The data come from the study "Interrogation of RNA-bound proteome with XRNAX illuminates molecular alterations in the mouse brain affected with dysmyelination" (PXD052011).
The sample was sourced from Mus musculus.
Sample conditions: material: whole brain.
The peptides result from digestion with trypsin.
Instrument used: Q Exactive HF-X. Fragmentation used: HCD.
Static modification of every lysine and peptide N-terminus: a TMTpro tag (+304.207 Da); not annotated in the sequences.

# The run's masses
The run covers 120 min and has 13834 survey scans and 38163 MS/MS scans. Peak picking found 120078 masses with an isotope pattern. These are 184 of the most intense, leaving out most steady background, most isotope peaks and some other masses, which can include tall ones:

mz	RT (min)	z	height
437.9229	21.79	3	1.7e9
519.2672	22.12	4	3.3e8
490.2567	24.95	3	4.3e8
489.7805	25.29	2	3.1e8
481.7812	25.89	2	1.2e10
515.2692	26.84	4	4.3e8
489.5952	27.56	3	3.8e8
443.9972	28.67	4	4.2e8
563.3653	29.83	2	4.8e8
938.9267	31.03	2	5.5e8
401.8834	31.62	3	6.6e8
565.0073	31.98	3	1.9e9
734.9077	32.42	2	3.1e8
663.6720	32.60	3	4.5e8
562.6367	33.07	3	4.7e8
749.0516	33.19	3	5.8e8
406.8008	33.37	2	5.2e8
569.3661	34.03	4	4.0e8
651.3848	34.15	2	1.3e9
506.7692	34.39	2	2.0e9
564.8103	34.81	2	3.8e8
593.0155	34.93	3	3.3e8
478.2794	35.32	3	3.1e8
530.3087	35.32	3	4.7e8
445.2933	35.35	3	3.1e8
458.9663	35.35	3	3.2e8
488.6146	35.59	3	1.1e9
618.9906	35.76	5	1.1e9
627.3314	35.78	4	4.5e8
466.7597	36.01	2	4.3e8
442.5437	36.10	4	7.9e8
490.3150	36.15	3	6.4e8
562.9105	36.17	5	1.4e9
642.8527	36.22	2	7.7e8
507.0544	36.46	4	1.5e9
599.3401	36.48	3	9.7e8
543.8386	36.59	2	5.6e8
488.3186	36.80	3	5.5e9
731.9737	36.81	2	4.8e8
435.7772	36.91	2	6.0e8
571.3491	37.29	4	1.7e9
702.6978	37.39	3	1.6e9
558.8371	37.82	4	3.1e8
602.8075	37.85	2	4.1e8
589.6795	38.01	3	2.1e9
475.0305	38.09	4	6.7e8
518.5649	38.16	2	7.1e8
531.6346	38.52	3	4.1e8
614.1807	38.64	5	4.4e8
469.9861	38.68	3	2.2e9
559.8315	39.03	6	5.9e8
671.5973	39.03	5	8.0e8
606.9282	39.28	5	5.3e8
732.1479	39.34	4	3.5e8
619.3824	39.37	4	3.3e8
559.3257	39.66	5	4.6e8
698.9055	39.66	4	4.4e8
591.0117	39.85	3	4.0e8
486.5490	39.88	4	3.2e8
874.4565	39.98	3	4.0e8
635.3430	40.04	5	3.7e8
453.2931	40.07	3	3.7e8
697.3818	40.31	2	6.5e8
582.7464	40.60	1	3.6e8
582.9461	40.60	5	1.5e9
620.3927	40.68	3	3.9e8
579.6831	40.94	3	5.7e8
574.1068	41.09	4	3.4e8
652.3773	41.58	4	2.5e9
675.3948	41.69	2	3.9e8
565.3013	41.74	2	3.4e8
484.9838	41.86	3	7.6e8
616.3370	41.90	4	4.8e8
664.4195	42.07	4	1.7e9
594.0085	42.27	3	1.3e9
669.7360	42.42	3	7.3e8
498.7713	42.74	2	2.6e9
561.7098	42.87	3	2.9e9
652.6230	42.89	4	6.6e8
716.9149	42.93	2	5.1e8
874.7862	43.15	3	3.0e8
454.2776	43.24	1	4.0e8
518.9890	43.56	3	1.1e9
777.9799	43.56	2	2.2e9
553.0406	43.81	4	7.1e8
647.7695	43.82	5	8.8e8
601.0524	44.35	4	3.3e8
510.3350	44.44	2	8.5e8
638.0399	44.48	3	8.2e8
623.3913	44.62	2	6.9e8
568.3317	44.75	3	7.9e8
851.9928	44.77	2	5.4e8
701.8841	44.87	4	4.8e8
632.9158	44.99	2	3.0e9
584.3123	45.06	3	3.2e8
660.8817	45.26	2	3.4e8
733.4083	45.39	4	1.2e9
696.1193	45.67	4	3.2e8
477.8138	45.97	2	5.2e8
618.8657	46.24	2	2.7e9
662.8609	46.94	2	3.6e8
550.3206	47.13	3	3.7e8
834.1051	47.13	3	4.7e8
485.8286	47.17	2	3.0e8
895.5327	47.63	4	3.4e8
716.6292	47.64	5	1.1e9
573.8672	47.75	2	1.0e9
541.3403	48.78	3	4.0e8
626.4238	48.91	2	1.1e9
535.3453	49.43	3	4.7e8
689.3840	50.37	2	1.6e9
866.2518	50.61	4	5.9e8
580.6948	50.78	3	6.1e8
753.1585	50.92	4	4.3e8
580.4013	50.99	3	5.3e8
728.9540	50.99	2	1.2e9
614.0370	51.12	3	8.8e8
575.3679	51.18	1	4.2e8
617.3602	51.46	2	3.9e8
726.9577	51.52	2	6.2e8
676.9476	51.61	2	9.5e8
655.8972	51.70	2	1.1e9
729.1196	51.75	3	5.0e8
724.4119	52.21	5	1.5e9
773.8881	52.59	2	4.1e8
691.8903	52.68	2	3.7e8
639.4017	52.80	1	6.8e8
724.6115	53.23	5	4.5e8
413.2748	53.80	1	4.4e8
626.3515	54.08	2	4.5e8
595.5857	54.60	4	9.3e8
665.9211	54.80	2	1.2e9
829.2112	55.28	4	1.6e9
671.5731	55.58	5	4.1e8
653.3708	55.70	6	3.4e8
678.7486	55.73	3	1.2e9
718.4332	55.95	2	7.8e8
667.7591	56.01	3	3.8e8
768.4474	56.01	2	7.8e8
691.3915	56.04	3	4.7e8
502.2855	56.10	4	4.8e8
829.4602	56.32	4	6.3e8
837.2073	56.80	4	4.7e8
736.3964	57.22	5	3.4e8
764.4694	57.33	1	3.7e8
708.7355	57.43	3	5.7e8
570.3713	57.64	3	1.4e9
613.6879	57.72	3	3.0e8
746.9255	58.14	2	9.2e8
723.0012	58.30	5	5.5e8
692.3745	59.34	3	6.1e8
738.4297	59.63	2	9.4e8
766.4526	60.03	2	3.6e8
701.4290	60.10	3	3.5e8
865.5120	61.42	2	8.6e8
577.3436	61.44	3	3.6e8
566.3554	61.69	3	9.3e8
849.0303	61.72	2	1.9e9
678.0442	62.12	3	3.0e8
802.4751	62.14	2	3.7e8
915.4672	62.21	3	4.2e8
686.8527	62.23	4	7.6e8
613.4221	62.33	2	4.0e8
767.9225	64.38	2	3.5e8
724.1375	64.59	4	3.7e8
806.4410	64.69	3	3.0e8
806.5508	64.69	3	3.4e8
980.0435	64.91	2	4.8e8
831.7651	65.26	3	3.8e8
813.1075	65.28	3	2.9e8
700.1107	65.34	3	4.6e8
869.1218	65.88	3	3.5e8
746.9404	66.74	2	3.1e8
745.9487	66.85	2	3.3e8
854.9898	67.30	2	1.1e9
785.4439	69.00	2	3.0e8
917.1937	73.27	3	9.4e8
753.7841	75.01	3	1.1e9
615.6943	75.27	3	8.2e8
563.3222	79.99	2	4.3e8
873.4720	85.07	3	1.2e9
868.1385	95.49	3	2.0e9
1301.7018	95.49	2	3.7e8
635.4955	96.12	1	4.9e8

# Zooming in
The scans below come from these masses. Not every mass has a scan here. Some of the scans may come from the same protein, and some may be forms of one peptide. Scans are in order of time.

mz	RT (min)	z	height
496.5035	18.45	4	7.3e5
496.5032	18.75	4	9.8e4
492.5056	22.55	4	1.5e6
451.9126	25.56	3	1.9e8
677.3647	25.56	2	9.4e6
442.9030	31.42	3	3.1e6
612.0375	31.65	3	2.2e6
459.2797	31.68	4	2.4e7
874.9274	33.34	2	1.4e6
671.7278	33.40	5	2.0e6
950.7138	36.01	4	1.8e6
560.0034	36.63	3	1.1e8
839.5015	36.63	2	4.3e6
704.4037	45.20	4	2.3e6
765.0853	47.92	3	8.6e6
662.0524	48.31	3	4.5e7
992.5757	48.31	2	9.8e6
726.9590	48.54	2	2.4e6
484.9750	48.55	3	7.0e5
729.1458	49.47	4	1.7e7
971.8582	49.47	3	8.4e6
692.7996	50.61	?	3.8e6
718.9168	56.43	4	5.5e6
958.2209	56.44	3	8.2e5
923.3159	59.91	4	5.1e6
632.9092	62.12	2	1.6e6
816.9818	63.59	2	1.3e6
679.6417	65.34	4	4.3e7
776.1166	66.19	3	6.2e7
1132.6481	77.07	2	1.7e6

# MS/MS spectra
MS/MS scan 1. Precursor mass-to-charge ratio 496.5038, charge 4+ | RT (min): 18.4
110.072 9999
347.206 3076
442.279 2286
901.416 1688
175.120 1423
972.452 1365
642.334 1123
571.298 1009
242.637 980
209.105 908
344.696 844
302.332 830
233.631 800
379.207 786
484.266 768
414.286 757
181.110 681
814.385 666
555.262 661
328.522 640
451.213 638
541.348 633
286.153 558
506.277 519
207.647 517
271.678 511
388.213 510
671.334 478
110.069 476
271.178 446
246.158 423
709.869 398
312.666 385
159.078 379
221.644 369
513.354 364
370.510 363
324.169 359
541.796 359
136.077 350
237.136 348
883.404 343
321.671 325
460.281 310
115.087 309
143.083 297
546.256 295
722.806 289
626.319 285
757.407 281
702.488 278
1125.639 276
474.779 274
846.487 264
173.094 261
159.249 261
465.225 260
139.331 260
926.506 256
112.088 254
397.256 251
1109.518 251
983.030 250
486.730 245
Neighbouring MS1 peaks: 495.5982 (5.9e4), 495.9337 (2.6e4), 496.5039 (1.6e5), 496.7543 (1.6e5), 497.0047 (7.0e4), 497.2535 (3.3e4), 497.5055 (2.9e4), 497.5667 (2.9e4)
Ranking:
- HVM[Oxidation]SVHASGDASHTAR - 0.99
Source protein: Band 4.1-like protein 3 (Epb41l3, Q9WV92)
Peaks accounted for: y1 175.120, y2 246.158, y3 347.206, y4 484.266, y4(2+) 242.637, y5 571.298, y5(2+) 286.153, y6 642.334, y6(2+) 321.671, y8 814.385, y9 901.416, y9(2+) 451.213, y10 972.452, y10(2+) 486.730, y11 1109.518, y11(2+) 555.262, y11(3+) 370.510, b1 442.279, b1(2+) 221.644, b2 541.348, b2(2+) 271.178, b3(2+) 344.696, b4(2+) 388.213, b6(2+) 506.277, b7(2+) 541.796, b10(2+) 671.334, y4-H2O(2+) 233.631, y6-H2O(2+) 312.666, y9-H2O 883.404, y11-H2O(2+) 546.256, b4-H2O 757.407, b4-H2O(2+) 379.207, a1 414.286, a2 513.354, internal AS 159.078, internal TA 173.094, internal HA-CO 181.110, internal HA 209.105, internal VH 237.136, internal SVH 324.169, immonium H 110.072, immonium R-NH3 112.088

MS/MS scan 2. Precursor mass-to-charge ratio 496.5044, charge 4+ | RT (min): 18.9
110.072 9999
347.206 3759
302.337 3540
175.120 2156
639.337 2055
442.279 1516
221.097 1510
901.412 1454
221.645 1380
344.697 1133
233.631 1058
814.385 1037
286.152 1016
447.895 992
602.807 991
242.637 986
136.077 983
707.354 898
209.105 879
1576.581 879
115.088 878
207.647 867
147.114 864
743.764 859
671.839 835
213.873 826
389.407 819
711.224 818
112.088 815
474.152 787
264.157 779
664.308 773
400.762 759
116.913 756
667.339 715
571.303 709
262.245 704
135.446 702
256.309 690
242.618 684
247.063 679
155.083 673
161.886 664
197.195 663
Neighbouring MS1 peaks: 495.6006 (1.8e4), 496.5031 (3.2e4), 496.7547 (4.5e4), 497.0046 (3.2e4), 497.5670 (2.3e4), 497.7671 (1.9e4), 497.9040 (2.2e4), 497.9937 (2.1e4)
Same precursor as scan 1. Recurring here: scan 1's b3(2+), y1, y3, y4(2+), y5, y5(2+), y8 and y9.
Ranking:
- HVM[Oxidation]SVHASGDASHTAR - 0.99
Source protein: Band 4.1-like protein 3 (Epb41l3, Q9WV92)
Peaks accounted for: y1 175.120, y3 347.206, y4(2+) 242.637, y5 571.303, y5(2+) 286.152, y8 814.385, y9 901.412, b1 442.279, b1(2+) 221.645, b3(2+) 344.697, b10(3+) 447.895, y4-H2O(2+) 233.631, internal HA 209.105, immonium H 110.072, immonium R-NH3 112.088

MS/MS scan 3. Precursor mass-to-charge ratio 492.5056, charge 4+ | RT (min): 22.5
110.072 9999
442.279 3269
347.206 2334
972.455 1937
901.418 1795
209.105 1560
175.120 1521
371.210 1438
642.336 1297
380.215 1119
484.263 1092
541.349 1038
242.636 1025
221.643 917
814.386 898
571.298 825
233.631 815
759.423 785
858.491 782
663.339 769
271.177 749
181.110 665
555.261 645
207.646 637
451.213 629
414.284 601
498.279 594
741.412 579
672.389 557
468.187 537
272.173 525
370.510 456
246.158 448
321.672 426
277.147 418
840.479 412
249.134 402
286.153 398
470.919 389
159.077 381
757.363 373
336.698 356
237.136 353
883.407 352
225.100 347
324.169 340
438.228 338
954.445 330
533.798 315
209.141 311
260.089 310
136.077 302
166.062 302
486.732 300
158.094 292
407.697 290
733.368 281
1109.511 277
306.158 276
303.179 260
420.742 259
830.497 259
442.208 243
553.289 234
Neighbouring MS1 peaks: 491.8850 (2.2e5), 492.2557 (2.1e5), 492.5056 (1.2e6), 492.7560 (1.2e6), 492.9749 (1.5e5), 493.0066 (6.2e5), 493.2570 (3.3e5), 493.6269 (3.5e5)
Against scan 1, this peptide measures about 15.99 Da lighter. Shared peaks include scan 1's y8, y9, y9(2+), y10, y10(2+), y11, y11(2+) and y11(3+). Shifted by that mass, divided by the ion's charge: scan 1's b3(2+) to 336.698, b4(2+) to 380.215, b6(2+) to 498.279, b7(2+) to 533.798, b10(2+) to 663.339.
Ranking:
- HVMSVHASGDASHTAR - 0.99
Source protein: Band 4.1-like protein 3 (Epb41l3, Q9WV92)
Peaks accounted for: y1 175.120, y2 246.158, y3 347.206, y4 484.263, y4(2+) 242.636, y5 571.298, y5(2+) 286.153, y6 642.336, y6(2+) 321.672, y7 757.363, y8 814.386, y8(2+) 407.697, y9 901.418, y9(2+) 451.213, y10 972.455, y10(2+) 486.732, y11 1109.511, y11(2+) 555.261, y11(3+) 370.510, b1 442.279, b1(2+) 221.643, b2 541.349, b2(2+) 271.177, b3 672.389, b3(2+) 336.698, b4 759.423, b4(2+) 380.215, b5 858.491, b6(2+) 498.279, b7(2+) 533.798, b10(2+) 663.339, y1-NH3 158.094, y4-H2O(2+) 233.631, y5-H2O 553.289, y5-H2O(2+) 277.147, y9-H2O 883.407, y9-H2O(2+) 442.208, y10-H2O 954.445, b4-H2O 741.412, b4-H2O(2+) 371.210, b5-H2O 840.479, b5-H2O(2+) 420.742, b12-H2O(2+) 733.368, a1 414.284, a5 830.497, internal AS 159.077, internal HA-CO 181.110, internal HA 209.105, internal VH-CO 209.141, internal SH 225.100, internal VH 237.136, internal SGD 260.089, internal SVH-H2O 306.158, internal SVH 324.169, immonium H 110.072

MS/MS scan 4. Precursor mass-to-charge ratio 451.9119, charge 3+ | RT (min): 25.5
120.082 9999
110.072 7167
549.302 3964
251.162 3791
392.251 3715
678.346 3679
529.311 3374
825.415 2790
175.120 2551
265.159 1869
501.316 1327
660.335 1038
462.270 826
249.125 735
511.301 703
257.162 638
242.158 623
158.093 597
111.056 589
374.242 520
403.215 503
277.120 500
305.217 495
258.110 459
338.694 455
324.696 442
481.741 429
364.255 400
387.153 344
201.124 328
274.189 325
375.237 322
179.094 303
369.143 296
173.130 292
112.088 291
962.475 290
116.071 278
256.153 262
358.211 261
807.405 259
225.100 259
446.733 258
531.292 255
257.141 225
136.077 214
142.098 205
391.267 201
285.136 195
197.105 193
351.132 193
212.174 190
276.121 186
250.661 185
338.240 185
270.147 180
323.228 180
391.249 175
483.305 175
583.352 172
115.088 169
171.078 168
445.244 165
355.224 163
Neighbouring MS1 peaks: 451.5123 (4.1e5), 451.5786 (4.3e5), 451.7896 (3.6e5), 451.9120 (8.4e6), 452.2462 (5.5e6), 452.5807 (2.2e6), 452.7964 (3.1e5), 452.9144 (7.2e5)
Ranking:
- SHFESSTVR - 0.99
Source protein: Band 4.1-like protein 3 (Epb41l3, Q9WV92)
Peaks accounted for: y1 175.120, y2 274.189, y3 375.237, y4 462.270, y5 549.302, y6 678.346, y7 825.415, y8 962.475, y8(2+) 481.741, b1 392.251, b2 529.311, b2(2+) 265.159, b3(2+) 338.694, b4(2+) 403.215, b5(2+) 446.733, y1-NH3 158.093, y2-NH3 257.162, y3-NH3 358.211, y4-NH3 445.244, y5-H2O 531.292, y6-H2O 660.335, y7-H2O 807.405, b2-H2O 511.301, b2-H2O(2+) 256.153, a1 364.255, a2 501.316, internal TV-CO 173.130, internal TV 201.124, internal FE-CO 249.125, internal HF-CO 257.141, internal SST-H2O 258.110, internal SST 276.121, internal FE 277.120, internal HF 285.136, immonium H 110.072, immonium R-NH3 112.088, immonium F 120.082, tag ion 305.217

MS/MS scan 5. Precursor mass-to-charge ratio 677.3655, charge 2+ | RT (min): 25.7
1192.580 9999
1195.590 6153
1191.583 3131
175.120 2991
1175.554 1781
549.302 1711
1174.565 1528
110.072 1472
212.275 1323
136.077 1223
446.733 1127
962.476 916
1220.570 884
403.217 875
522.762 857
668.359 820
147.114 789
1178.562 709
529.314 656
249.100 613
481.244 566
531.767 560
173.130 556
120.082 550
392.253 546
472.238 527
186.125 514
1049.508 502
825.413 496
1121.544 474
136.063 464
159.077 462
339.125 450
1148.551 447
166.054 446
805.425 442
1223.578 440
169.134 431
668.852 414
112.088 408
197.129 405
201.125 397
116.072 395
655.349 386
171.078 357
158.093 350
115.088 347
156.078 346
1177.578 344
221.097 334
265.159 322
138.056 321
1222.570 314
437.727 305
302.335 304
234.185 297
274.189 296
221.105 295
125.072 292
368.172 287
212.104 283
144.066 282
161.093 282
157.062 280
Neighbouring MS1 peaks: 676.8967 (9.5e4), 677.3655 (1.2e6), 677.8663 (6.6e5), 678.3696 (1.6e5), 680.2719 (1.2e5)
Same neutral mass as scan 4, at another charge and at about the same time. Recurring here: scan 4's b2, b4(2+), b5(2+), y1, y2, y5, y7 and y8.
Ranking:
- SHFESSTVR - 0.95
Source protein: Band 4.1-like protein 3 (Epb41l3, Q9WV92)
Peaks accounted for: y1 175.120, y2 274.189, y5 549.302, y7 825.413, y8 962.476, b1 392.253, b2 529.314, b4 805.425, b4(2+) 403.217, b5(2+) 446.733, y1-NH3 158.093, b5-H2O(2+) 437.727, b6-H2O(2+) 481.244, b7-H2O(2+) 531.767, precursor-H2O(2+) 668.359, precursor-NH3(2+) 668.852, immonium H 110.072, immonium R-NH3 112.088, immonium F 120.082

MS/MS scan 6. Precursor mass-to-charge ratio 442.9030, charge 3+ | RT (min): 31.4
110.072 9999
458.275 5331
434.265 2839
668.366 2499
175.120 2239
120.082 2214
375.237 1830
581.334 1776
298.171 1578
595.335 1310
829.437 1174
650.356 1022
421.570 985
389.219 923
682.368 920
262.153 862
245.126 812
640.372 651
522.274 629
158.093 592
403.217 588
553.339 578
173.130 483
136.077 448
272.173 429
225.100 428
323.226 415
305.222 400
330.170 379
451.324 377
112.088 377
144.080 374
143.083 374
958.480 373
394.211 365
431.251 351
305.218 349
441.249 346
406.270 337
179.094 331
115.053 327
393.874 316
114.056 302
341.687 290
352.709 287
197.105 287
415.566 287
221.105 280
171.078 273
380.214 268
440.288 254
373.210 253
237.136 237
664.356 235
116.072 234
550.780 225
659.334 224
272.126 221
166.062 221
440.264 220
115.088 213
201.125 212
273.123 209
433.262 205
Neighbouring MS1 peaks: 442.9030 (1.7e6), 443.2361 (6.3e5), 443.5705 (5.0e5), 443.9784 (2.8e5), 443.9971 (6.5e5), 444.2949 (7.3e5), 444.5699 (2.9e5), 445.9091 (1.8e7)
Ranking:
- EFSHM[Oxidation]LSR - 0.99
Source protein: Contactin-associated protein 1 (Cntnap1, O54991)
Peaks accounted for: y1 175.120, y2 262.153, y3 375.237, y4 522.274, y5 659.334, y5(2+) 330.170, b2 581.334, b3 668.366, b4(2+) 403.217, y1-NH3 158.093, y2-NH3 245.126, y4-CH4SO 458.275, y5-CH4SO 595.335, y5-CH4SO(2+) 298.171, y6-CH4SO 682.368, y7-CH4SO 829.437, b3-H2O 650.356, b4-H2O(2+) 394.211, a2 553.339, a3 640.372, precursor-CH4SO(3+) 421.570, internal LS-CO 173.130, internal SH-CO 197.105, internal LS 201.125, internal SH 225.100, immonium H 110.072, immonium R-NH3 112.088, immonium F 120.082, tag ion 305.218

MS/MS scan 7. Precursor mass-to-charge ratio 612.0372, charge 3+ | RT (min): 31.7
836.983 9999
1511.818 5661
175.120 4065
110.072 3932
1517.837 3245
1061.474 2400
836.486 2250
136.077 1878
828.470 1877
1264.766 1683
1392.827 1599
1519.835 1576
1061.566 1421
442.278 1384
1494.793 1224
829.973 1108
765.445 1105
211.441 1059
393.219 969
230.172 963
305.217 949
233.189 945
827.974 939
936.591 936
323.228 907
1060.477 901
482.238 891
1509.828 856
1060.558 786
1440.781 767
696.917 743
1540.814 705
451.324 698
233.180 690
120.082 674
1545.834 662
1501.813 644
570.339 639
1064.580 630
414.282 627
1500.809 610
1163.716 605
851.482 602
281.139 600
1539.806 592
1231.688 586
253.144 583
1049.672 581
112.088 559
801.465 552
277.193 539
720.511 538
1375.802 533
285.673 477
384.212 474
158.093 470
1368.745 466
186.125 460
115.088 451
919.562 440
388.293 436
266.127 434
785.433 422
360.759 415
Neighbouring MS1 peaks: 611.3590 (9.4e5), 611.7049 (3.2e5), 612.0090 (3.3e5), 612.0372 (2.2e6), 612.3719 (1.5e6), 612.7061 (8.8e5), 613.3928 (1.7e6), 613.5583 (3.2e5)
Ranking:
- HQTNISELKR - 0.99
Source protein: Band 4.1-like protein 3 (Epb41l3, Q9WV92)
Peaks accounted for: y1 175.120, y3 720.511, y3(2+) 360.759, y5 936.591, y6 1049.672, y7 1163.716, y8 1264.766, y9 1392.827, y9(2+) 696.917, b1 442.278, b2 570.339, b2(2+) 285.673, b4 785.433, b4(2+) 393.219, y1-NH3 158.093, y5-NH3 919.562, y9-NH3 1375.802, b4-H2O(2+) 384.212, a1 414.282, immonium H 110.072, immonium R-NH3 112.088, tag ion 305.217

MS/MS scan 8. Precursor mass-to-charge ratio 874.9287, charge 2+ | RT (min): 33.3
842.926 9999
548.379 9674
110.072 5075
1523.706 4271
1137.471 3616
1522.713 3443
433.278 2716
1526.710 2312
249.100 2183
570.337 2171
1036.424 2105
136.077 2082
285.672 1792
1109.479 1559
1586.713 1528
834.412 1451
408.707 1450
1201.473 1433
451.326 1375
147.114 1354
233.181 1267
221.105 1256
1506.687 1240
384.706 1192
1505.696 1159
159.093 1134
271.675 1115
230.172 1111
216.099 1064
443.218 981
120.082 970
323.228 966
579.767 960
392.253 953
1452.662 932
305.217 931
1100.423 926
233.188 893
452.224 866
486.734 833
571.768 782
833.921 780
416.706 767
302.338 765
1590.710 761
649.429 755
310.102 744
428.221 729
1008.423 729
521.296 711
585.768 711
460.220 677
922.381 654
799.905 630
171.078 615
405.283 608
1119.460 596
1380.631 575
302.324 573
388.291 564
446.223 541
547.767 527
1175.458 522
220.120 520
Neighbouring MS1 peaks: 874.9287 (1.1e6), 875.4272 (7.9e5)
Ranking: unassigned

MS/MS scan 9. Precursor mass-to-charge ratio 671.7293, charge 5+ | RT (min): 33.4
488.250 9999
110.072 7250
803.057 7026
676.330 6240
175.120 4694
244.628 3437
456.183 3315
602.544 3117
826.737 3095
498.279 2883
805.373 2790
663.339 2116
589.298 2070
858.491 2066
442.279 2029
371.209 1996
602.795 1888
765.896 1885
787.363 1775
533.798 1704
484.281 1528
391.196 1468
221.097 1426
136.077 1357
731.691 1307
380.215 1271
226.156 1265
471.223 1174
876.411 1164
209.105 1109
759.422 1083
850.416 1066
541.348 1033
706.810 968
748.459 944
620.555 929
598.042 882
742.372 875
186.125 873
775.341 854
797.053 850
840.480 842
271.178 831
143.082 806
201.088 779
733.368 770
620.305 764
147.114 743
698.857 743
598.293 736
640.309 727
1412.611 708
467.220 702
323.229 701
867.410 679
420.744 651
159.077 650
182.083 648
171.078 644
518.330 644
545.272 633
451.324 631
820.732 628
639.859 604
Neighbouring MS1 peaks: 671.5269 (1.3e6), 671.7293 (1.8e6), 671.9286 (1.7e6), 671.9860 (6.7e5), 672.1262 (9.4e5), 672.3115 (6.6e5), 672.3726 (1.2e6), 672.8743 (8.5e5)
Ranking:
- HVMSVHASGDASHTARDEVDAAESTPTDR isolated at M+1 - 0.99
Source protein: Band 4.1-like protein 3 (Epb41l3, Q9WV92)
Peaks accounted for: y1 175.120, y3 391.196, y4 488.250, y4(2+) 244.628, y5 589.298, y6 676.330, y7 805.373, y8 876.411, y16(2+) 867.410, b1 442.279, b2 541.348, b2(2+) 271.178, b4 759.422, b4(2+) 380.215, b5 858.491, b6(2+) 498.279, b7(2+) 533.798, b10(2+) 663.339, b11(2+) 698.857, b12(2+) 742.372, b18(3+) 731.691, b20(3+) 803.057, b21(3+) 826.737, b22(3+) 850.416, y4-NH3 471.223, y7-H2O 787.363, b4-H2O(2+) 371.209, b5-H2O 840.480, b5-H2O(2+) 420.744, b12-H2O(2+) 733.368, internal AA 143.082, internal AS 159.077, internal AE 201.088, internal HA 209.105, immonium H 110.072

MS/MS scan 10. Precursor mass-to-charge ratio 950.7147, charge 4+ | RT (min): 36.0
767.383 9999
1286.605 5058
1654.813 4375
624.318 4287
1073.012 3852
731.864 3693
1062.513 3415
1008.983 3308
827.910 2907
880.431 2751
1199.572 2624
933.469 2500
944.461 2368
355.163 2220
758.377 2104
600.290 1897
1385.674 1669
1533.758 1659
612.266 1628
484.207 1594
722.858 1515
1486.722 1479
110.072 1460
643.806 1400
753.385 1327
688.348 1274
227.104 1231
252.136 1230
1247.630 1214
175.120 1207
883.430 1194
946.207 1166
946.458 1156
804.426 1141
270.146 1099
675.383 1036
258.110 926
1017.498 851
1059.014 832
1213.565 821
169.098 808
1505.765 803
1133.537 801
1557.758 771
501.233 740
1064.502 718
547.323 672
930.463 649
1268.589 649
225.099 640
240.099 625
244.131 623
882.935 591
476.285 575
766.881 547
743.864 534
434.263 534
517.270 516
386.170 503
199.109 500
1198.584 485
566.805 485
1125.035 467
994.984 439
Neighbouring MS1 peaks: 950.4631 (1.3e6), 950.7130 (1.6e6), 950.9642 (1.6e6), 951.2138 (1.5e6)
Ranking:
- EQRGEEVDQSAPEQEQPATVSHEEEQASTIR isolated at M+1 - 0.99
Source protein: Band 4.1-like protein 3 (Epb41l3, Q9WV92)
Peaks accounted for: y1 175.120, y4 476.285, y5 547.323, y6 675.383, y7 804.426, y8 933.469, y9 1062.513, y10 1199.572, y10(2+) 600.290, y11 1286.605, y11(2+) 643.806, y12 1385.674, y13 1486.722, y13(2+) 743.864, y14 1557.758, y15 1654.813, y15(2+) 827.910, y20(2+) 1133.537, b1 434.263, b6(2+) 517.270, b7(2+) 566.805, b8 1247.630, b8(2+) 624.318, b9(2+) 688.348, b10(2+) 731.864, b11 1533.758, b11(2+) 767.383, b13(2+) 880.431, b14(2+) 944.461, b15(2+) 1008.983, b16(2+) 1073.012, y11-H2O 1268.589, y16-H2O(2+) 882.935, y16-NH3(2+) 883.430, y20-NH3(2+) 1125.035, b10-H2O(2+) 722.858, b11-H2O(2+) 758.377, b16-NH3(2+) 1064.502, b19-H2O(2+) 1198.584, a11 1505.765, precursor-NH3(4+) 946.207, internal AP 169.098, internal PE-CO 199.109, internal SH 225.099, internal PE 227.104, internal EQ-H2O 240.099, internal PAT-H2O 252.136, internal EQ 258.110, internal PAT 270.146, internal PEQ 355.163, internal QEQ 386.170, internal PEQE 484.207, internal PEQEQ 612.266, immonium H 110.072, precursor-NH3(4+) iso1 946.458

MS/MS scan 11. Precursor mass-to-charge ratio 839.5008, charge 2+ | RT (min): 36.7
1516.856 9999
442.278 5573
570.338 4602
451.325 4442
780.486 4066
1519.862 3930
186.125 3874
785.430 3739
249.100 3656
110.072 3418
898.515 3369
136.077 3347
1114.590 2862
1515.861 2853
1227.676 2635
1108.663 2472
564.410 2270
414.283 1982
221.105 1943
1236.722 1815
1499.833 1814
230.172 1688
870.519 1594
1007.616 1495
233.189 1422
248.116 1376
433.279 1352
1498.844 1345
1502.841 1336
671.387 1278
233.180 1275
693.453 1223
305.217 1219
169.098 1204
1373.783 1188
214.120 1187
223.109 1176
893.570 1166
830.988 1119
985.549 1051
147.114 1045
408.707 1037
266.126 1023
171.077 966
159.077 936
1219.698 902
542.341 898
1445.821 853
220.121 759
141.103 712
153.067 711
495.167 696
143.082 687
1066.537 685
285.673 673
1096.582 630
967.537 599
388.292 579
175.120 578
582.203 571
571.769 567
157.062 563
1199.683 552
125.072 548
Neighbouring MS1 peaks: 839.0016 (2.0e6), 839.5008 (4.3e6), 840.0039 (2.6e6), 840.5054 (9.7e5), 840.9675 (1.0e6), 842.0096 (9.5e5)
Compared with scan 7, the neutral mass is about 156.10 Da lighter. Shared peaks include that scan's b1, b2 and b4. Moved by the same mass: scan 7's y3 to 564.410 (y2 here), y5 to 780.486 (y4 here), y6 to 893.570 (y5 here), y7 to 1007.616 (y6 here), y8 to 1108.663 (y7 here).
Ranking:
- HQTNISELK - 0.99
Source protein: Band 4.1-like protein 3 (Epb41l3, Q9WV92)
Peaks accounted for: y1 451.325, y2 564.410, y3 693.453, y4 780.486, y5 893.570, y6 1007.616, y7 1108.663, y8 1236.722, b1 442.278, b2 570.338, b3 671.387, b4 785.430, b5 898.515, b6 985.549, b7 1114.590, b8 1227.676, y8-NH3 1219.698, b6-H2O 967.537, b7-H2O 1096.582, a1 414.283, a2 542.341, a5 870.519, a8 1199.683, precursor-NH3(2+) 830.988, immonium H 110.072, tag ion 305.217

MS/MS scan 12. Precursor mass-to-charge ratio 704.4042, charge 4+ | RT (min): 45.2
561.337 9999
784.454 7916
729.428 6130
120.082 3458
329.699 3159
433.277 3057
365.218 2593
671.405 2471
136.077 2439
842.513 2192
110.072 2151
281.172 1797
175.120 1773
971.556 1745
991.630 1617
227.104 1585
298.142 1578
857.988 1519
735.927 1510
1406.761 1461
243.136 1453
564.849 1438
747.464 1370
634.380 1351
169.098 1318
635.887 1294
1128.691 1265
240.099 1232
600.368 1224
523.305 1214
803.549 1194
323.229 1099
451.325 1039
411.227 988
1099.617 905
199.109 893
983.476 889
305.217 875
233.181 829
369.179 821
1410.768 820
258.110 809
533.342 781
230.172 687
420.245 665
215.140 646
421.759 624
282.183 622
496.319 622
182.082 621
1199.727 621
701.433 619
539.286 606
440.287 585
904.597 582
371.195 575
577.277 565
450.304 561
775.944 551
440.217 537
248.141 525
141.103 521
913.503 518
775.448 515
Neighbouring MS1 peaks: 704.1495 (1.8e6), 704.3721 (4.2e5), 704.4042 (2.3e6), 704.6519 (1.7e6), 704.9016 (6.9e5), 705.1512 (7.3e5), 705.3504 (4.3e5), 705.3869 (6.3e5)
Ranking:
- QQPALEQFPEAAAHSTPVKR isolated at M+1 - 0.99
Source protein: Band 4.1-like protein 3 (Epb41l3, Q9WV92)
Peaks accounted for: y1 175.120, y4 803.549, y5 904.597, y6 991.630, y6(2+) 496.319, y7 1128.691, y7(2+) 564.849, y8 1199.727, y8(2+) 600.368, y9(2+) 635.887, y10(2+) 671.405, y11(2+) 735.927, y12(2+) 784.454, y12(3+) 523.305, y13(2+) 857.988, b1 433.277, b2 561.337, b4 729.428, b5 842.513, b6 971.556, b7 1099.617, y12-H2O(2+) 775.448, y12-NH3(2+) 775.944, y14-NH3(2+) 913.503, a2 533.342, a4 701.433, internal PA-CO 141.103, internal PA 169.098, internal TP 199.109, internal LE-CO 215.140, internal PE 227.104, internal EQ-H2O 240.099, internal LE 243.136, internal EQ 258.110, internal PAL 282.183, internal PEA 298.142, internal PEAA 369.179, internal LEQ 371.195, internal PALE 411.227, internal PEAAA 440.217, internal PALEQ 539.286, internal PEAAAH 577.277, immonium H 110.072, immonium F 120.082, tag ion 305.217

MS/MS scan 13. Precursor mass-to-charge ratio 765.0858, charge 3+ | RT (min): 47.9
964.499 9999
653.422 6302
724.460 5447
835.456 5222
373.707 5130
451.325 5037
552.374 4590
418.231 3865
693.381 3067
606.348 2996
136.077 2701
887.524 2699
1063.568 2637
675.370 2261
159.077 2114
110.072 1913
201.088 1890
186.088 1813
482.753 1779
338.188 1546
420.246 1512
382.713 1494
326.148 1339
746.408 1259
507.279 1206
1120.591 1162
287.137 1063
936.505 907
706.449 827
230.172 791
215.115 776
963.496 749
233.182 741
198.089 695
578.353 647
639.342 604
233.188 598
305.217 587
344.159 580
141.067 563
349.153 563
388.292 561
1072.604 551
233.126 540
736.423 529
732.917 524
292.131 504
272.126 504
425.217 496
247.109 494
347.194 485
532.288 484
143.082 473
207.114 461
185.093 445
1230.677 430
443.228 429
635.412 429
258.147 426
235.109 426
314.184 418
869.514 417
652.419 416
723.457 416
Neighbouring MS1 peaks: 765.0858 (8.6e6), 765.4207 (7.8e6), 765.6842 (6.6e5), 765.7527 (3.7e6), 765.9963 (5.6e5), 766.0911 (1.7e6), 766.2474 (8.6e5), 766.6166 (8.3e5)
Ranking:
- DSVSAAEVGTGQYATTK - 0.99
Source protein: Band 4.1-like protein 3 (Epb41l3, Q9WV92)
Peaks accounted for: y1 451.325, y2 552.374, y3 653.422, y4 724.460, y5 887.524, y7 1072.604, y9 1230.677, b1 420.246, b2 507.279, b3 606.348, b4 693.381, b6 835.456, b7 964.499, b8 1063.568, b9 1120.591, y3-H2O 635.412, y4-H2O 706.449, y5-H2O 869.514, b4-H2O 675.370, b5-H2O 746.408, a3 578.353, a7 936.505, internal SA-H2O 141.067, internal AA 143.082, internal SA 159.077, internal GQ 186.088, internal AE 201.088, internal YA-CO 207.114, internal YA 235.109, internal VSA 258.147, internal AAE 272.126, internal TGQ 287.137, internal QY 292.131, internal GTGQ 344.159, internal GQY 349.153, immonium Y 136.077, tag ion 305.217

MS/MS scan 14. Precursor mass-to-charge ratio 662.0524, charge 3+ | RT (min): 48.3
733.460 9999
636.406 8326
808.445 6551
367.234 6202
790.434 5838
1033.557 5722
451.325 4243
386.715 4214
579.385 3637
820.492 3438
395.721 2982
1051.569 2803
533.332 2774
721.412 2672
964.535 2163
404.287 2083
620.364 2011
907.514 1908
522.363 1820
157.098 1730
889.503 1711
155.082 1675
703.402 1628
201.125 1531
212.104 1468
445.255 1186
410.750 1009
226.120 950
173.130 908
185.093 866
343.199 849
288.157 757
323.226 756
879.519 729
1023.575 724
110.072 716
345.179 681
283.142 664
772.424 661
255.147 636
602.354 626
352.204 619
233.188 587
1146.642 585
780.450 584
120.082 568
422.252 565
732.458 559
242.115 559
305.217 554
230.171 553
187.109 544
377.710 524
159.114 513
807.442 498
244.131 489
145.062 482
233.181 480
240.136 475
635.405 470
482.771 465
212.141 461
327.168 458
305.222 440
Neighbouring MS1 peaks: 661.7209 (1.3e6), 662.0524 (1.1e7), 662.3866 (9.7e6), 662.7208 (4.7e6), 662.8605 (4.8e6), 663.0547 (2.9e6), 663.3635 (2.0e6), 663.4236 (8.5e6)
Ranking:
- VESTSVGSISPGGAK - 0.99
Source protein: Band 4.1-like protein 3 (Epb41l3, Q9WV92)
Peaks accounted for: y1 451.325, y2 522.363, y3 579.385, y4 636.406, y5 733.460, y5(2+) 367.234, y6 820.492, y6(2+) 410.750, b1 404.287, b2 533.332, b3 620.364, b4 721.412, b5 808.445, b6 907.514, b7 964.535, b8 1051.569, b3-H2O 602.354, b4-H2O 703.402, b5-H2O 790.434, b6-H2O 889.503, b8-H2O 1033.557, b9-H2O 1146.642, a5 780.450, a6 879.519, a8 1023.575, internal GS 145.062, internal PG 155.082, internal VG 157.098, internal SV-CO 159.114, internal SI-CO 173.130, internal SP 185.093, internal SV 187.109, internal SI 201.125, internal PGG 212.104, internal SVG-H2O 226.120, internal SPG 242.115, internal SVG 244.131, internal PGGA 283.142, internal TSV 288.157, internal TSVG 345.179, tag ion 305.217

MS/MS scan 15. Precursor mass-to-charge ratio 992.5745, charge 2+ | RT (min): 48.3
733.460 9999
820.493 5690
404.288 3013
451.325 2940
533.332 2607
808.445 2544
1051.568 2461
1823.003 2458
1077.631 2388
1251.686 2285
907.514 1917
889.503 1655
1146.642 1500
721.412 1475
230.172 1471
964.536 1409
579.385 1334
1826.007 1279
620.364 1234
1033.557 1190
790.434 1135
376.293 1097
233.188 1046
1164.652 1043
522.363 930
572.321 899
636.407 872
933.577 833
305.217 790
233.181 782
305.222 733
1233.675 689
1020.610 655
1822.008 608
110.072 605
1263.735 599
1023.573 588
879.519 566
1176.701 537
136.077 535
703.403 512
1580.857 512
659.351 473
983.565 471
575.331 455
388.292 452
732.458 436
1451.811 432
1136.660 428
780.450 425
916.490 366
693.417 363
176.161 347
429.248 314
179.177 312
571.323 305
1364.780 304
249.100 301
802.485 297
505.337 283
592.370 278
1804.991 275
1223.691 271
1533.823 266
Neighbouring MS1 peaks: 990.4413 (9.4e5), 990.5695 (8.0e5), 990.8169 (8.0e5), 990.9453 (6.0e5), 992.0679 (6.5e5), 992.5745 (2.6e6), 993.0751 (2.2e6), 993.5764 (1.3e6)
The same neutral mass as scan 14, at another charge and at about the same time. Recurring here: that scan's b7, b8, y1, y2, y3, y4, y5 and y6.
Ranking:
- VESTSVGSISPGGAK - 0.99
Source protein: Band 4.1-like protein 3 (Epb41l3, Q9WV92)
Peaks accounted for: y1 451.325, y2 522.363, y3 579.385, y4 636.407, y5 733.460, y6 820.493, y7 933.577, y8 1020.610, y9 1077.631, y10 1176.701, y11 1263.735, y12 1364.780, y13 1451.811, y14 1580.857, b1 404.288, b2 533.332, b3 620.364, b4 721.412, b5 808.445, b6 907.514, b7 964.536, b8 1051.568, b9 1164.652, b10 1251.686, b14 1533.823, y6-H2O 802.485, b4-H2O 703.403, b5-H2O 790.434, b6-H2O 889.503, b8-H2O 1033.557, b9-H2O 1146.642, b10-H2O 1233.675, a1 376.293, a2 505.337, a3 592.370, a4 693.417, a5 780.450, a6 879.519, a8 1023.573, a9 1136.660, a10 1223.691, precursor-H2O(2+) 983.565, tag ion 305.217

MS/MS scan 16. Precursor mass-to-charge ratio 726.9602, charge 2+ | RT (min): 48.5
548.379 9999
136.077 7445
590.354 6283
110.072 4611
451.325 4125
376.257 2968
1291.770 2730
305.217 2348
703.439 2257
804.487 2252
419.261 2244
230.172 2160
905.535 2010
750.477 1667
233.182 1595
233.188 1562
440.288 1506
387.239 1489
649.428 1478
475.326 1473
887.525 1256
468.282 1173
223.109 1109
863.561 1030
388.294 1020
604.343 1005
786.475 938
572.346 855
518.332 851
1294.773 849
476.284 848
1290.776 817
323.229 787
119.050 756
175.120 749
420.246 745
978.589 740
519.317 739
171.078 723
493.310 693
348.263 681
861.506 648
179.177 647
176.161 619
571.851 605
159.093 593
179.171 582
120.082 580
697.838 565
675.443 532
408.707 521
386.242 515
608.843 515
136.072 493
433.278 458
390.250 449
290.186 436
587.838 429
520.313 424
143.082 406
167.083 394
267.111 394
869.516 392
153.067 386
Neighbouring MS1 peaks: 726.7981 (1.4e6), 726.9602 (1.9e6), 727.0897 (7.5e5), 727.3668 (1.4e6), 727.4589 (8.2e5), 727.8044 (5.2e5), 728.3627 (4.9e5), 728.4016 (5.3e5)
Ranking:
- AVDITTPK - 0.99
Source protein: PC4 and SFRS1-interacting protein (Psip1, Q99JF8)
Peaks accounted for: y1 451.325, y2 548.379, y3 649.428, y4 750.477, y5 863.561, y6 978.589, b1 376.257, b2 475.326, b3 590.354, b4 703.439, b5 804.487, b6 905.535, b3-H2O 572.346, b5-H2O 786.475, b6-H2O 887.525, a1 348.263, a4 675.443, tag ion 305.217

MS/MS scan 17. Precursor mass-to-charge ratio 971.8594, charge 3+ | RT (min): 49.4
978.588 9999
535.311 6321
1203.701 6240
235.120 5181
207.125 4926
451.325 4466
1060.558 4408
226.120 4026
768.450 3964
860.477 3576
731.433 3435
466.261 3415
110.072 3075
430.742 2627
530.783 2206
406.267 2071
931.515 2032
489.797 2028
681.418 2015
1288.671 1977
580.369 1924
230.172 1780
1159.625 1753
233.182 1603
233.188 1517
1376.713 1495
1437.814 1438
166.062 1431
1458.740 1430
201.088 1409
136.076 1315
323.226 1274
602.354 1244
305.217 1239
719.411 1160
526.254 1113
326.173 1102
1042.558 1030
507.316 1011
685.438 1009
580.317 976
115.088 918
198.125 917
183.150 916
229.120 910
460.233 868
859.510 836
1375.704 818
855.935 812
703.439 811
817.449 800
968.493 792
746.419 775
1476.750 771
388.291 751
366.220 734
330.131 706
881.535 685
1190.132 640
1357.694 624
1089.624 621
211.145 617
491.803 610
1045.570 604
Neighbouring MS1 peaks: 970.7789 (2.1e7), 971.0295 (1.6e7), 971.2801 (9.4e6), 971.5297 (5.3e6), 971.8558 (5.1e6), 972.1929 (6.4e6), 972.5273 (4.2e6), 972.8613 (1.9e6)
Ranking:
- TEPVEAEVESTPHPQPLSTEK - 0.99
Source protein: Band 4.1-like protein 3 (Epb41l3, Q9WV92)
Peaks accounted for: y1 451.325, y2 580.369, y3 681.418, y4 768.450, y5 881.535, y6 978.588, y6(2+) 489.797, y8 1203.701, y8(2+) 602.354, y10 1437.814, y10(2+) 719.411, y19(2+) 1190.132, b1 406.267, b2 535.311, b4 731.433, b5 860.477, b6 931.515, b7 1060.558, b8 1159.625, b9 1288.671, b10 1375.704, b11 1476.750, b13(2+) 855.935, b15(2+) 968.493, y7-NH3 1089.624, b10-H2O 1357.694, b11-H2O 1458.740, a2 507.316, a4 703.439, internal PL-CO 183.150, internal PQ-CO 198.125, internal EA 201.088, internal PH-CO 207.125, internal PL 211.145, internal PQ 226.120, internal VE 229.120, internal PH 235.120, internal EPV 326.173, internal EAE 330.131, internal PHPQ 460.233, internal PVEAE 526.254, immonium H 110.072, tag ion 305.217

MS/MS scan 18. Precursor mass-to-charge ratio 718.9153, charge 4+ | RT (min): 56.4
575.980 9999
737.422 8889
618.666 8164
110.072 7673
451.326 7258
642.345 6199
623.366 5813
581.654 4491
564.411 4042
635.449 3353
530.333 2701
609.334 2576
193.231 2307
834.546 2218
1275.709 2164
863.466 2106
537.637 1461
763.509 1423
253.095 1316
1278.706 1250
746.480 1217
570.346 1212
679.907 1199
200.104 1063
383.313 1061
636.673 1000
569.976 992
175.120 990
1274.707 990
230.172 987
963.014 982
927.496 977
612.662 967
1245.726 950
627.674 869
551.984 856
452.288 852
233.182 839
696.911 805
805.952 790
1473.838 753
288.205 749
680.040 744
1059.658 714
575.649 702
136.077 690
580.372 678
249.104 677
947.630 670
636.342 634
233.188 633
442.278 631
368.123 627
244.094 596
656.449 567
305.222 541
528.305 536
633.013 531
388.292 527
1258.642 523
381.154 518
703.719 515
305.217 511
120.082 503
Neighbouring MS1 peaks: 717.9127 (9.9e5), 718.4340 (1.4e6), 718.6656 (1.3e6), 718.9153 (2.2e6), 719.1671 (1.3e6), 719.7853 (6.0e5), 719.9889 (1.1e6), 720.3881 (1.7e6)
Ranking:
- RIVITGDADIDHDQALAQAIK isolated at M+1 - 0.99
Source protein: Band 4.1-like protein 3 (Epb41l3, Q9WV92)
Peaks accounted for: y1 451.326, y2 564.411, y3 635.449, y4 763.509, y5 834.546, y6 947.630, b7 1059.658, b7(2+) 530.333, b9 1245.726, b9(2+) 623.366, b10(2+) 679.907, b11 1473.838, b11(2+) 737.422, b12(2+) 805.952, b12(3+) 537.637, b13(2+) 863.466, b13(3+) 575.980, b14(2+) 927.496, b14(3+) 618.666, b15(2+) 963.014, b15(3+) 642.345, b16(3+) 680.040, b17(3+) 703.719, y4-NH3 746.480, b3-NH3 656.449, internal QA 200.104, internal DQ 244.094, internal DH 253.095, internal DHD 368.123, internal HDQ 381.154, immonium H 110.072, tag ion 305.217

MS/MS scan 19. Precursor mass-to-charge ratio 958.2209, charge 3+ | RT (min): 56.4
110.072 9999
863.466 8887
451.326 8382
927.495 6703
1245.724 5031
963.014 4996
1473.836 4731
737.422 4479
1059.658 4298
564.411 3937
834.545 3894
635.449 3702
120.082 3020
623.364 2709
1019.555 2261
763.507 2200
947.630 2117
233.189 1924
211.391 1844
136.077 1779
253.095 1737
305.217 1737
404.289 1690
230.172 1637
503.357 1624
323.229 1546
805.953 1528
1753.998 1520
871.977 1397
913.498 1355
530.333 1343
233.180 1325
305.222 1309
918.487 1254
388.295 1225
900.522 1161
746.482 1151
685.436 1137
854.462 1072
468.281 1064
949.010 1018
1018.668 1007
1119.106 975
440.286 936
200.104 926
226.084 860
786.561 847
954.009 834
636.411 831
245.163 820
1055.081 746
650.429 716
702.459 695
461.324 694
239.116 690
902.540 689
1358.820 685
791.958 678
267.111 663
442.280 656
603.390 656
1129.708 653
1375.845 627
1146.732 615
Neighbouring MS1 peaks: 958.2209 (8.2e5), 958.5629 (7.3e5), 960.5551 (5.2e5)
Ranking:
- RIVITGDADIDHDQALAQAIK isolated at M+1 - 0.99
Source protein: Band 4.1-like protein 3 (Epb41l3, Q9WV92)
Peaks accounted for: y1 451.326, y2 564.411, y3 635.449, y4 763.507, y5 834.545, y6 947.630, y7 1018.668, y8 1146.732, b1 461.324, b4 786.561, b7 1059.658, b7(2+) 530.333, b9 1245.724, b9(2+) 623.364, b10 1358.820, b11 1473.836, b11(2+) 737.422, b12(2+) 805.953, b13(2+) 863.466, b14(2+) 927.495, b15(2+) 963.014, b16(2+) 1019.555, b17(2+) 1055.081, b18(2+) 1119.106, y4-NH3 746.482, y8-NH3 1129.708, b13-H2O(2+) 854.462, b14-H2O(2+) 918.487, b15-H2O(2+) 954.009, internal QA 200.104, internal DH 253.095, immonium H 110.072, tag ion 305.217

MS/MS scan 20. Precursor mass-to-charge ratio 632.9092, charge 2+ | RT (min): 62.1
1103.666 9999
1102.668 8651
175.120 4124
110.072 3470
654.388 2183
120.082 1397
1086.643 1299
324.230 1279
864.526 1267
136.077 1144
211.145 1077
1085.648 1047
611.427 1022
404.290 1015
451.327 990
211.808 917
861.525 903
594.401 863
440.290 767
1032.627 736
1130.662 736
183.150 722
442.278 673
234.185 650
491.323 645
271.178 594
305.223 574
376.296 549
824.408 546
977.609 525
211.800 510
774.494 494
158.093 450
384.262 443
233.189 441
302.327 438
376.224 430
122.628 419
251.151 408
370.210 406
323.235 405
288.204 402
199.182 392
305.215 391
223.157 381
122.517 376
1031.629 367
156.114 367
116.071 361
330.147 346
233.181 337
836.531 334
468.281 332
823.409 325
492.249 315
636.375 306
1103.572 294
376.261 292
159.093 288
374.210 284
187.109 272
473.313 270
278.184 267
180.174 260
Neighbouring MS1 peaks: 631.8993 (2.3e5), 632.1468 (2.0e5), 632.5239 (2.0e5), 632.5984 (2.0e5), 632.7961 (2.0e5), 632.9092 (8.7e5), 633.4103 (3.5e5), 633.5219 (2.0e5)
Ranking:
- VSYPLLIR - 0.99
Source protein: Contactin-associated protein 1 (Cntnap1, O54991)
Peaks accounted for: y1 175.120, y2 288.204, y5 611.427, y6 774.494, y7 861.525, b1 404.290, b2 491.323, b3 654.388, b5 864.526, b6 977.609, y1-NH3 158.093, y2-NH3 271.178, y3-NH3 384.262, y5-NH3 594.401, b2-H2O 473.313, b3-H2O 636.375, a1 376.296, a5 836.531, internal PLL 324.230, internal YPL 374.210, immonium Y 136.077, tag ion 305.215

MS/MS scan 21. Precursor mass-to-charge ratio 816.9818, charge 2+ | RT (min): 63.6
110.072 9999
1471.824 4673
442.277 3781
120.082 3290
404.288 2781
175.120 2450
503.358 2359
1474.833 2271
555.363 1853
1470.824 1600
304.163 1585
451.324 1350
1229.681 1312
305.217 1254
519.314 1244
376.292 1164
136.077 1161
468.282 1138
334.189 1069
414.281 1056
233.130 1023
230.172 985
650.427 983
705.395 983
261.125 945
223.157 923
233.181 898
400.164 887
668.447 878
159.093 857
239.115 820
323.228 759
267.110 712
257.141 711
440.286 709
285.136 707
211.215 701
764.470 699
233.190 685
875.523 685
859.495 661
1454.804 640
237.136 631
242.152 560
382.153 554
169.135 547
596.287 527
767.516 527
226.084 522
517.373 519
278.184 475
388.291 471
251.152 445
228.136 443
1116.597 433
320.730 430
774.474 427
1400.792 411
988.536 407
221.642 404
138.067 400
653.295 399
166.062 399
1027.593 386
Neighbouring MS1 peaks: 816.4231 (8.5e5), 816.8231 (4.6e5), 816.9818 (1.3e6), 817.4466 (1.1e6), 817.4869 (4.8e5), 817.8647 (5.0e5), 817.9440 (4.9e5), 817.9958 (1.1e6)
Ranking:
- VLQETILVEER - 0.99
Source protein: Band 4.1-like protein 3 (Epb41l3, Q9WV92)
Peaks accounted for: y1 175.120, y2 304.163, y7 859.495, y8 988.536, y9 1116.597, y10 1229.681, b1 404.288, b2 517.373, b4 774.474, b5 875.523, a1 376.292, tag ion 305.217

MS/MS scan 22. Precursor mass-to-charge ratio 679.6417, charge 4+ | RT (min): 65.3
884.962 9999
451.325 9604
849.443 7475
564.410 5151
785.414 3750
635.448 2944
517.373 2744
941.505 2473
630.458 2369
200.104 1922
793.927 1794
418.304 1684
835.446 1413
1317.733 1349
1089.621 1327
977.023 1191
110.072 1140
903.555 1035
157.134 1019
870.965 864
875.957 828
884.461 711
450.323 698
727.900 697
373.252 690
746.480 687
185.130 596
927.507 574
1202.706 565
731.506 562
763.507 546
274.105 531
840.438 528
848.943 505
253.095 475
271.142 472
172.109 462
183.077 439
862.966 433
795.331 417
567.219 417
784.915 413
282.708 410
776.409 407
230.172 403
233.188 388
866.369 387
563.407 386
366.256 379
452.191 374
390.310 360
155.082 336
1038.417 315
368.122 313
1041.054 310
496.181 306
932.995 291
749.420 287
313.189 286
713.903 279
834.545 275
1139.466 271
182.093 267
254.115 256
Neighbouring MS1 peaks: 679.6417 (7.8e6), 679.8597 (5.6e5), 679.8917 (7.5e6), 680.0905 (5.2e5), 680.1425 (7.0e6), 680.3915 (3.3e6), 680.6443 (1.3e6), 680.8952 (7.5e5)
Ranking:
- IVITGDADIDHDQALAQAIK - 0.99
Source protein: Band 4.1-like protein 3 (Epb41l3, Q9WV92)
Peaks accounted for: y1 451.325, y2 564.410, y2(2+) 282.708, y3 635.448, y4 763.507, y5 834.545, b1 418.304, b2 517.373, b3 630.458, b4 731.506, b6 903.555, b8 1089.621, b9 1202.706, b10 1317.733, b11(2+) 727.900, b12(2+) 785.414, b13(2+) 849.443, b14(2+) 884.962, b15(2+) 941.505, b16(2+) 977.023, b17(2+) 1041.054, y4-NH3 746.480, y13-NH3(2+) 862.966, b12-H2O(2+) 776.409, b13-H2O(2+) 840.438, b14-H2O(2+) 875.957, b15-NH3(2+) 932.995, a1 390.310, internal AL-CO 157.134, internal QA-CO 172.109, internal AL 185.130, internal QA 200.104, internal DH 253.095, internal AQA 271.142, internal TGD 274.105, internal QAL 313.189, internal DHD 368.122, internal HDQA 452.191, internal DHDQ 496.181, immonium H 110.072

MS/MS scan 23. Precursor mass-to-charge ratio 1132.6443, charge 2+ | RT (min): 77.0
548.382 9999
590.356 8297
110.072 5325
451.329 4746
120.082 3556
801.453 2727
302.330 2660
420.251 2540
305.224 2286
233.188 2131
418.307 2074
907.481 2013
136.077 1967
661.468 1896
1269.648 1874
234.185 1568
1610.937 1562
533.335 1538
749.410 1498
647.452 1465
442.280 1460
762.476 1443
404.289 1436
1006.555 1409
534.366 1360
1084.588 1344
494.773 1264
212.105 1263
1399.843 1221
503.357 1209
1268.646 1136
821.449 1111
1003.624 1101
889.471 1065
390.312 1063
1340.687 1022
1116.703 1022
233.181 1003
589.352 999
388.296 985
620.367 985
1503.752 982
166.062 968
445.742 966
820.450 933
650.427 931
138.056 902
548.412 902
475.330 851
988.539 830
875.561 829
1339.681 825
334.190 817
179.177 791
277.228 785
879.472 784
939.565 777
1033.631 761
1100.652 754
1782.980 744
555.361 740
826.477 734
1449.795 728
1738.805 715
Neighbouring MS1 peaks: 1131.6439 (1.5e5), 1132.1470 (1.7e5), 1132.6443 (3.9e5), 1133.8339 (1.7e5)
Ranking:
- IGDPNPWLQIDLM[Oxidation]K - 0.90
Source protein: Contactin-associated protein 1 (Cntnap1, O54991)
Peaks accounted for: y1 451.329, y4 826.477, y5 939.565, b1 418.307, b2 475.330, b3 590.356, b5 801.453, b7 1084.588, y2-CH4SO 534.366, y3-CH4SO 647.452, y4-CH4SO 762.476, y5-CH4SO 875.561, y6-CH4SO 1003.624, y7-CH4SO 1116.703, y9-CH4SO 1399.843, y11-CH4SO 1610.937, a1 390.312, precursor-CH4SO(2+) 1100.652

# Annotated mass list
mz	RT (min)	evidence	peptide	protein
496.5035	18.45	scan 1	HVM[Oxidation]SVHASGDASHTAR	Epb41l3
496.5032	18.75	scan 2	HVM[Oxidation]SVHASGDASHTAR	Epb41l3
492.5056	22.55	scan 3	HVMSVHASGDASHTAR	Epb41l3
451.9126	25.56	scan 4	SHFESSTVR	Epb41l3
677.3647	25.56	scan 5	SHFESSTVR	Epb41l3
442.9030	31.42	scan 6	EFSHM[Oxidation]LSR	Cntnap1
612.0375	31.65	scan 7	HQTNISELKR	Epb41l3
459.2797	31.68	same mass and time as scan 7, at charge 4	HQTNISELKR	Epb41l3
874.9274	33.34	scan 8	not assigned	-
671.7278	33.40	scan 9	HVMSVHASGDASHTARDEVDAAESTPTDR isolated at M+1	Epb41l3
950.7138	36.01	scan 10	EQRGEEVDQSAPEQEQPATVSHEEEQASTIR isolated at M+1	Epb41l3
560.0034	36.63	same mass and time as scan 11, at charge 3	HQTNISELK	Epb41l3
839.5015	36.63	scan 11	HQTNISELK	Epb41l3
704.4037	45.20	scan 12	QQPALEQFPEAAAHSTPVKR isolated at M+1	Epb41l3
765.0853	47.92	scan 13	DSVSAAEVGTGQYATTK	Epb41l3
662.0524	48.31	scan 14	VESTSVGSISPGGAK	Epb41l3
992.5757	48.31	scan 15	VESTSVGSISPGGAK	Epb41l3
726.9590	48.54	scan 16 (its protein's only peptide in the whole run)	AVDITTPK	Psip1 (rests on one peptide)
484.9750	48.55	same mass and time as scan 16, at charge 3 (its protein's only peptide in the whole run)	AVDITTPK	Psip1 (rests on one peptide)
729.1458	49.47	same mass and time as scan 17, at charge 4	TEPVEAEVESTPHPQPLSTEK	Epb41l3
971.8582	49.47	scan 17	TEPVEAEVESTPHPQPLSTEK	Epb41l3
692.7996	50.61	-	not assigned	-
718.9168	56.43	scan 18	RIVITGDADIDHDQALAQAIK isolated at M+1	Epb41l3
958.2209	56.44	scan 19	RIVITGDADIDHDQALAQAIK isolated at M+1	Epb41l3
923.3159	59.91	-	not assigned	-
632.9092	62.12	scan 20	VSYPLLIR	Cntnap1
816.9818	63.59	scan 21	VLQETILVEER	Epb41l3
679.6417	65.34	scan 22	IVITGDADIDHDQALAQAIK	Epb41l3
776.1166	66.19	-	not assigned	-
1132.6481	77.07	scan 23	IGDPNPWLQIDLM[Oxidation]K	Cntnap1

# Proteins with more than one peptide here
- Scans 1, 2, 3, 4, 5, 7, 9, 10, 11, 12, 13, 14, 15, 17, 18, 19, 21 and 22: 13 peptides of Band 4.1-like protein 3 (Epb41l3, Q9WV92). These scans cover residues 49-68, 467-483, 570-579, 669-729, 747-777, 786-809 and 880-900 of its 929 residues.
- Scans 6, 20 and 23: 3 peptides of Contactin-associated protein 1 (Cntnap1, O54991). These scans cover residues 66-79, 471-478 and 1024-1031 of its 1385 residues.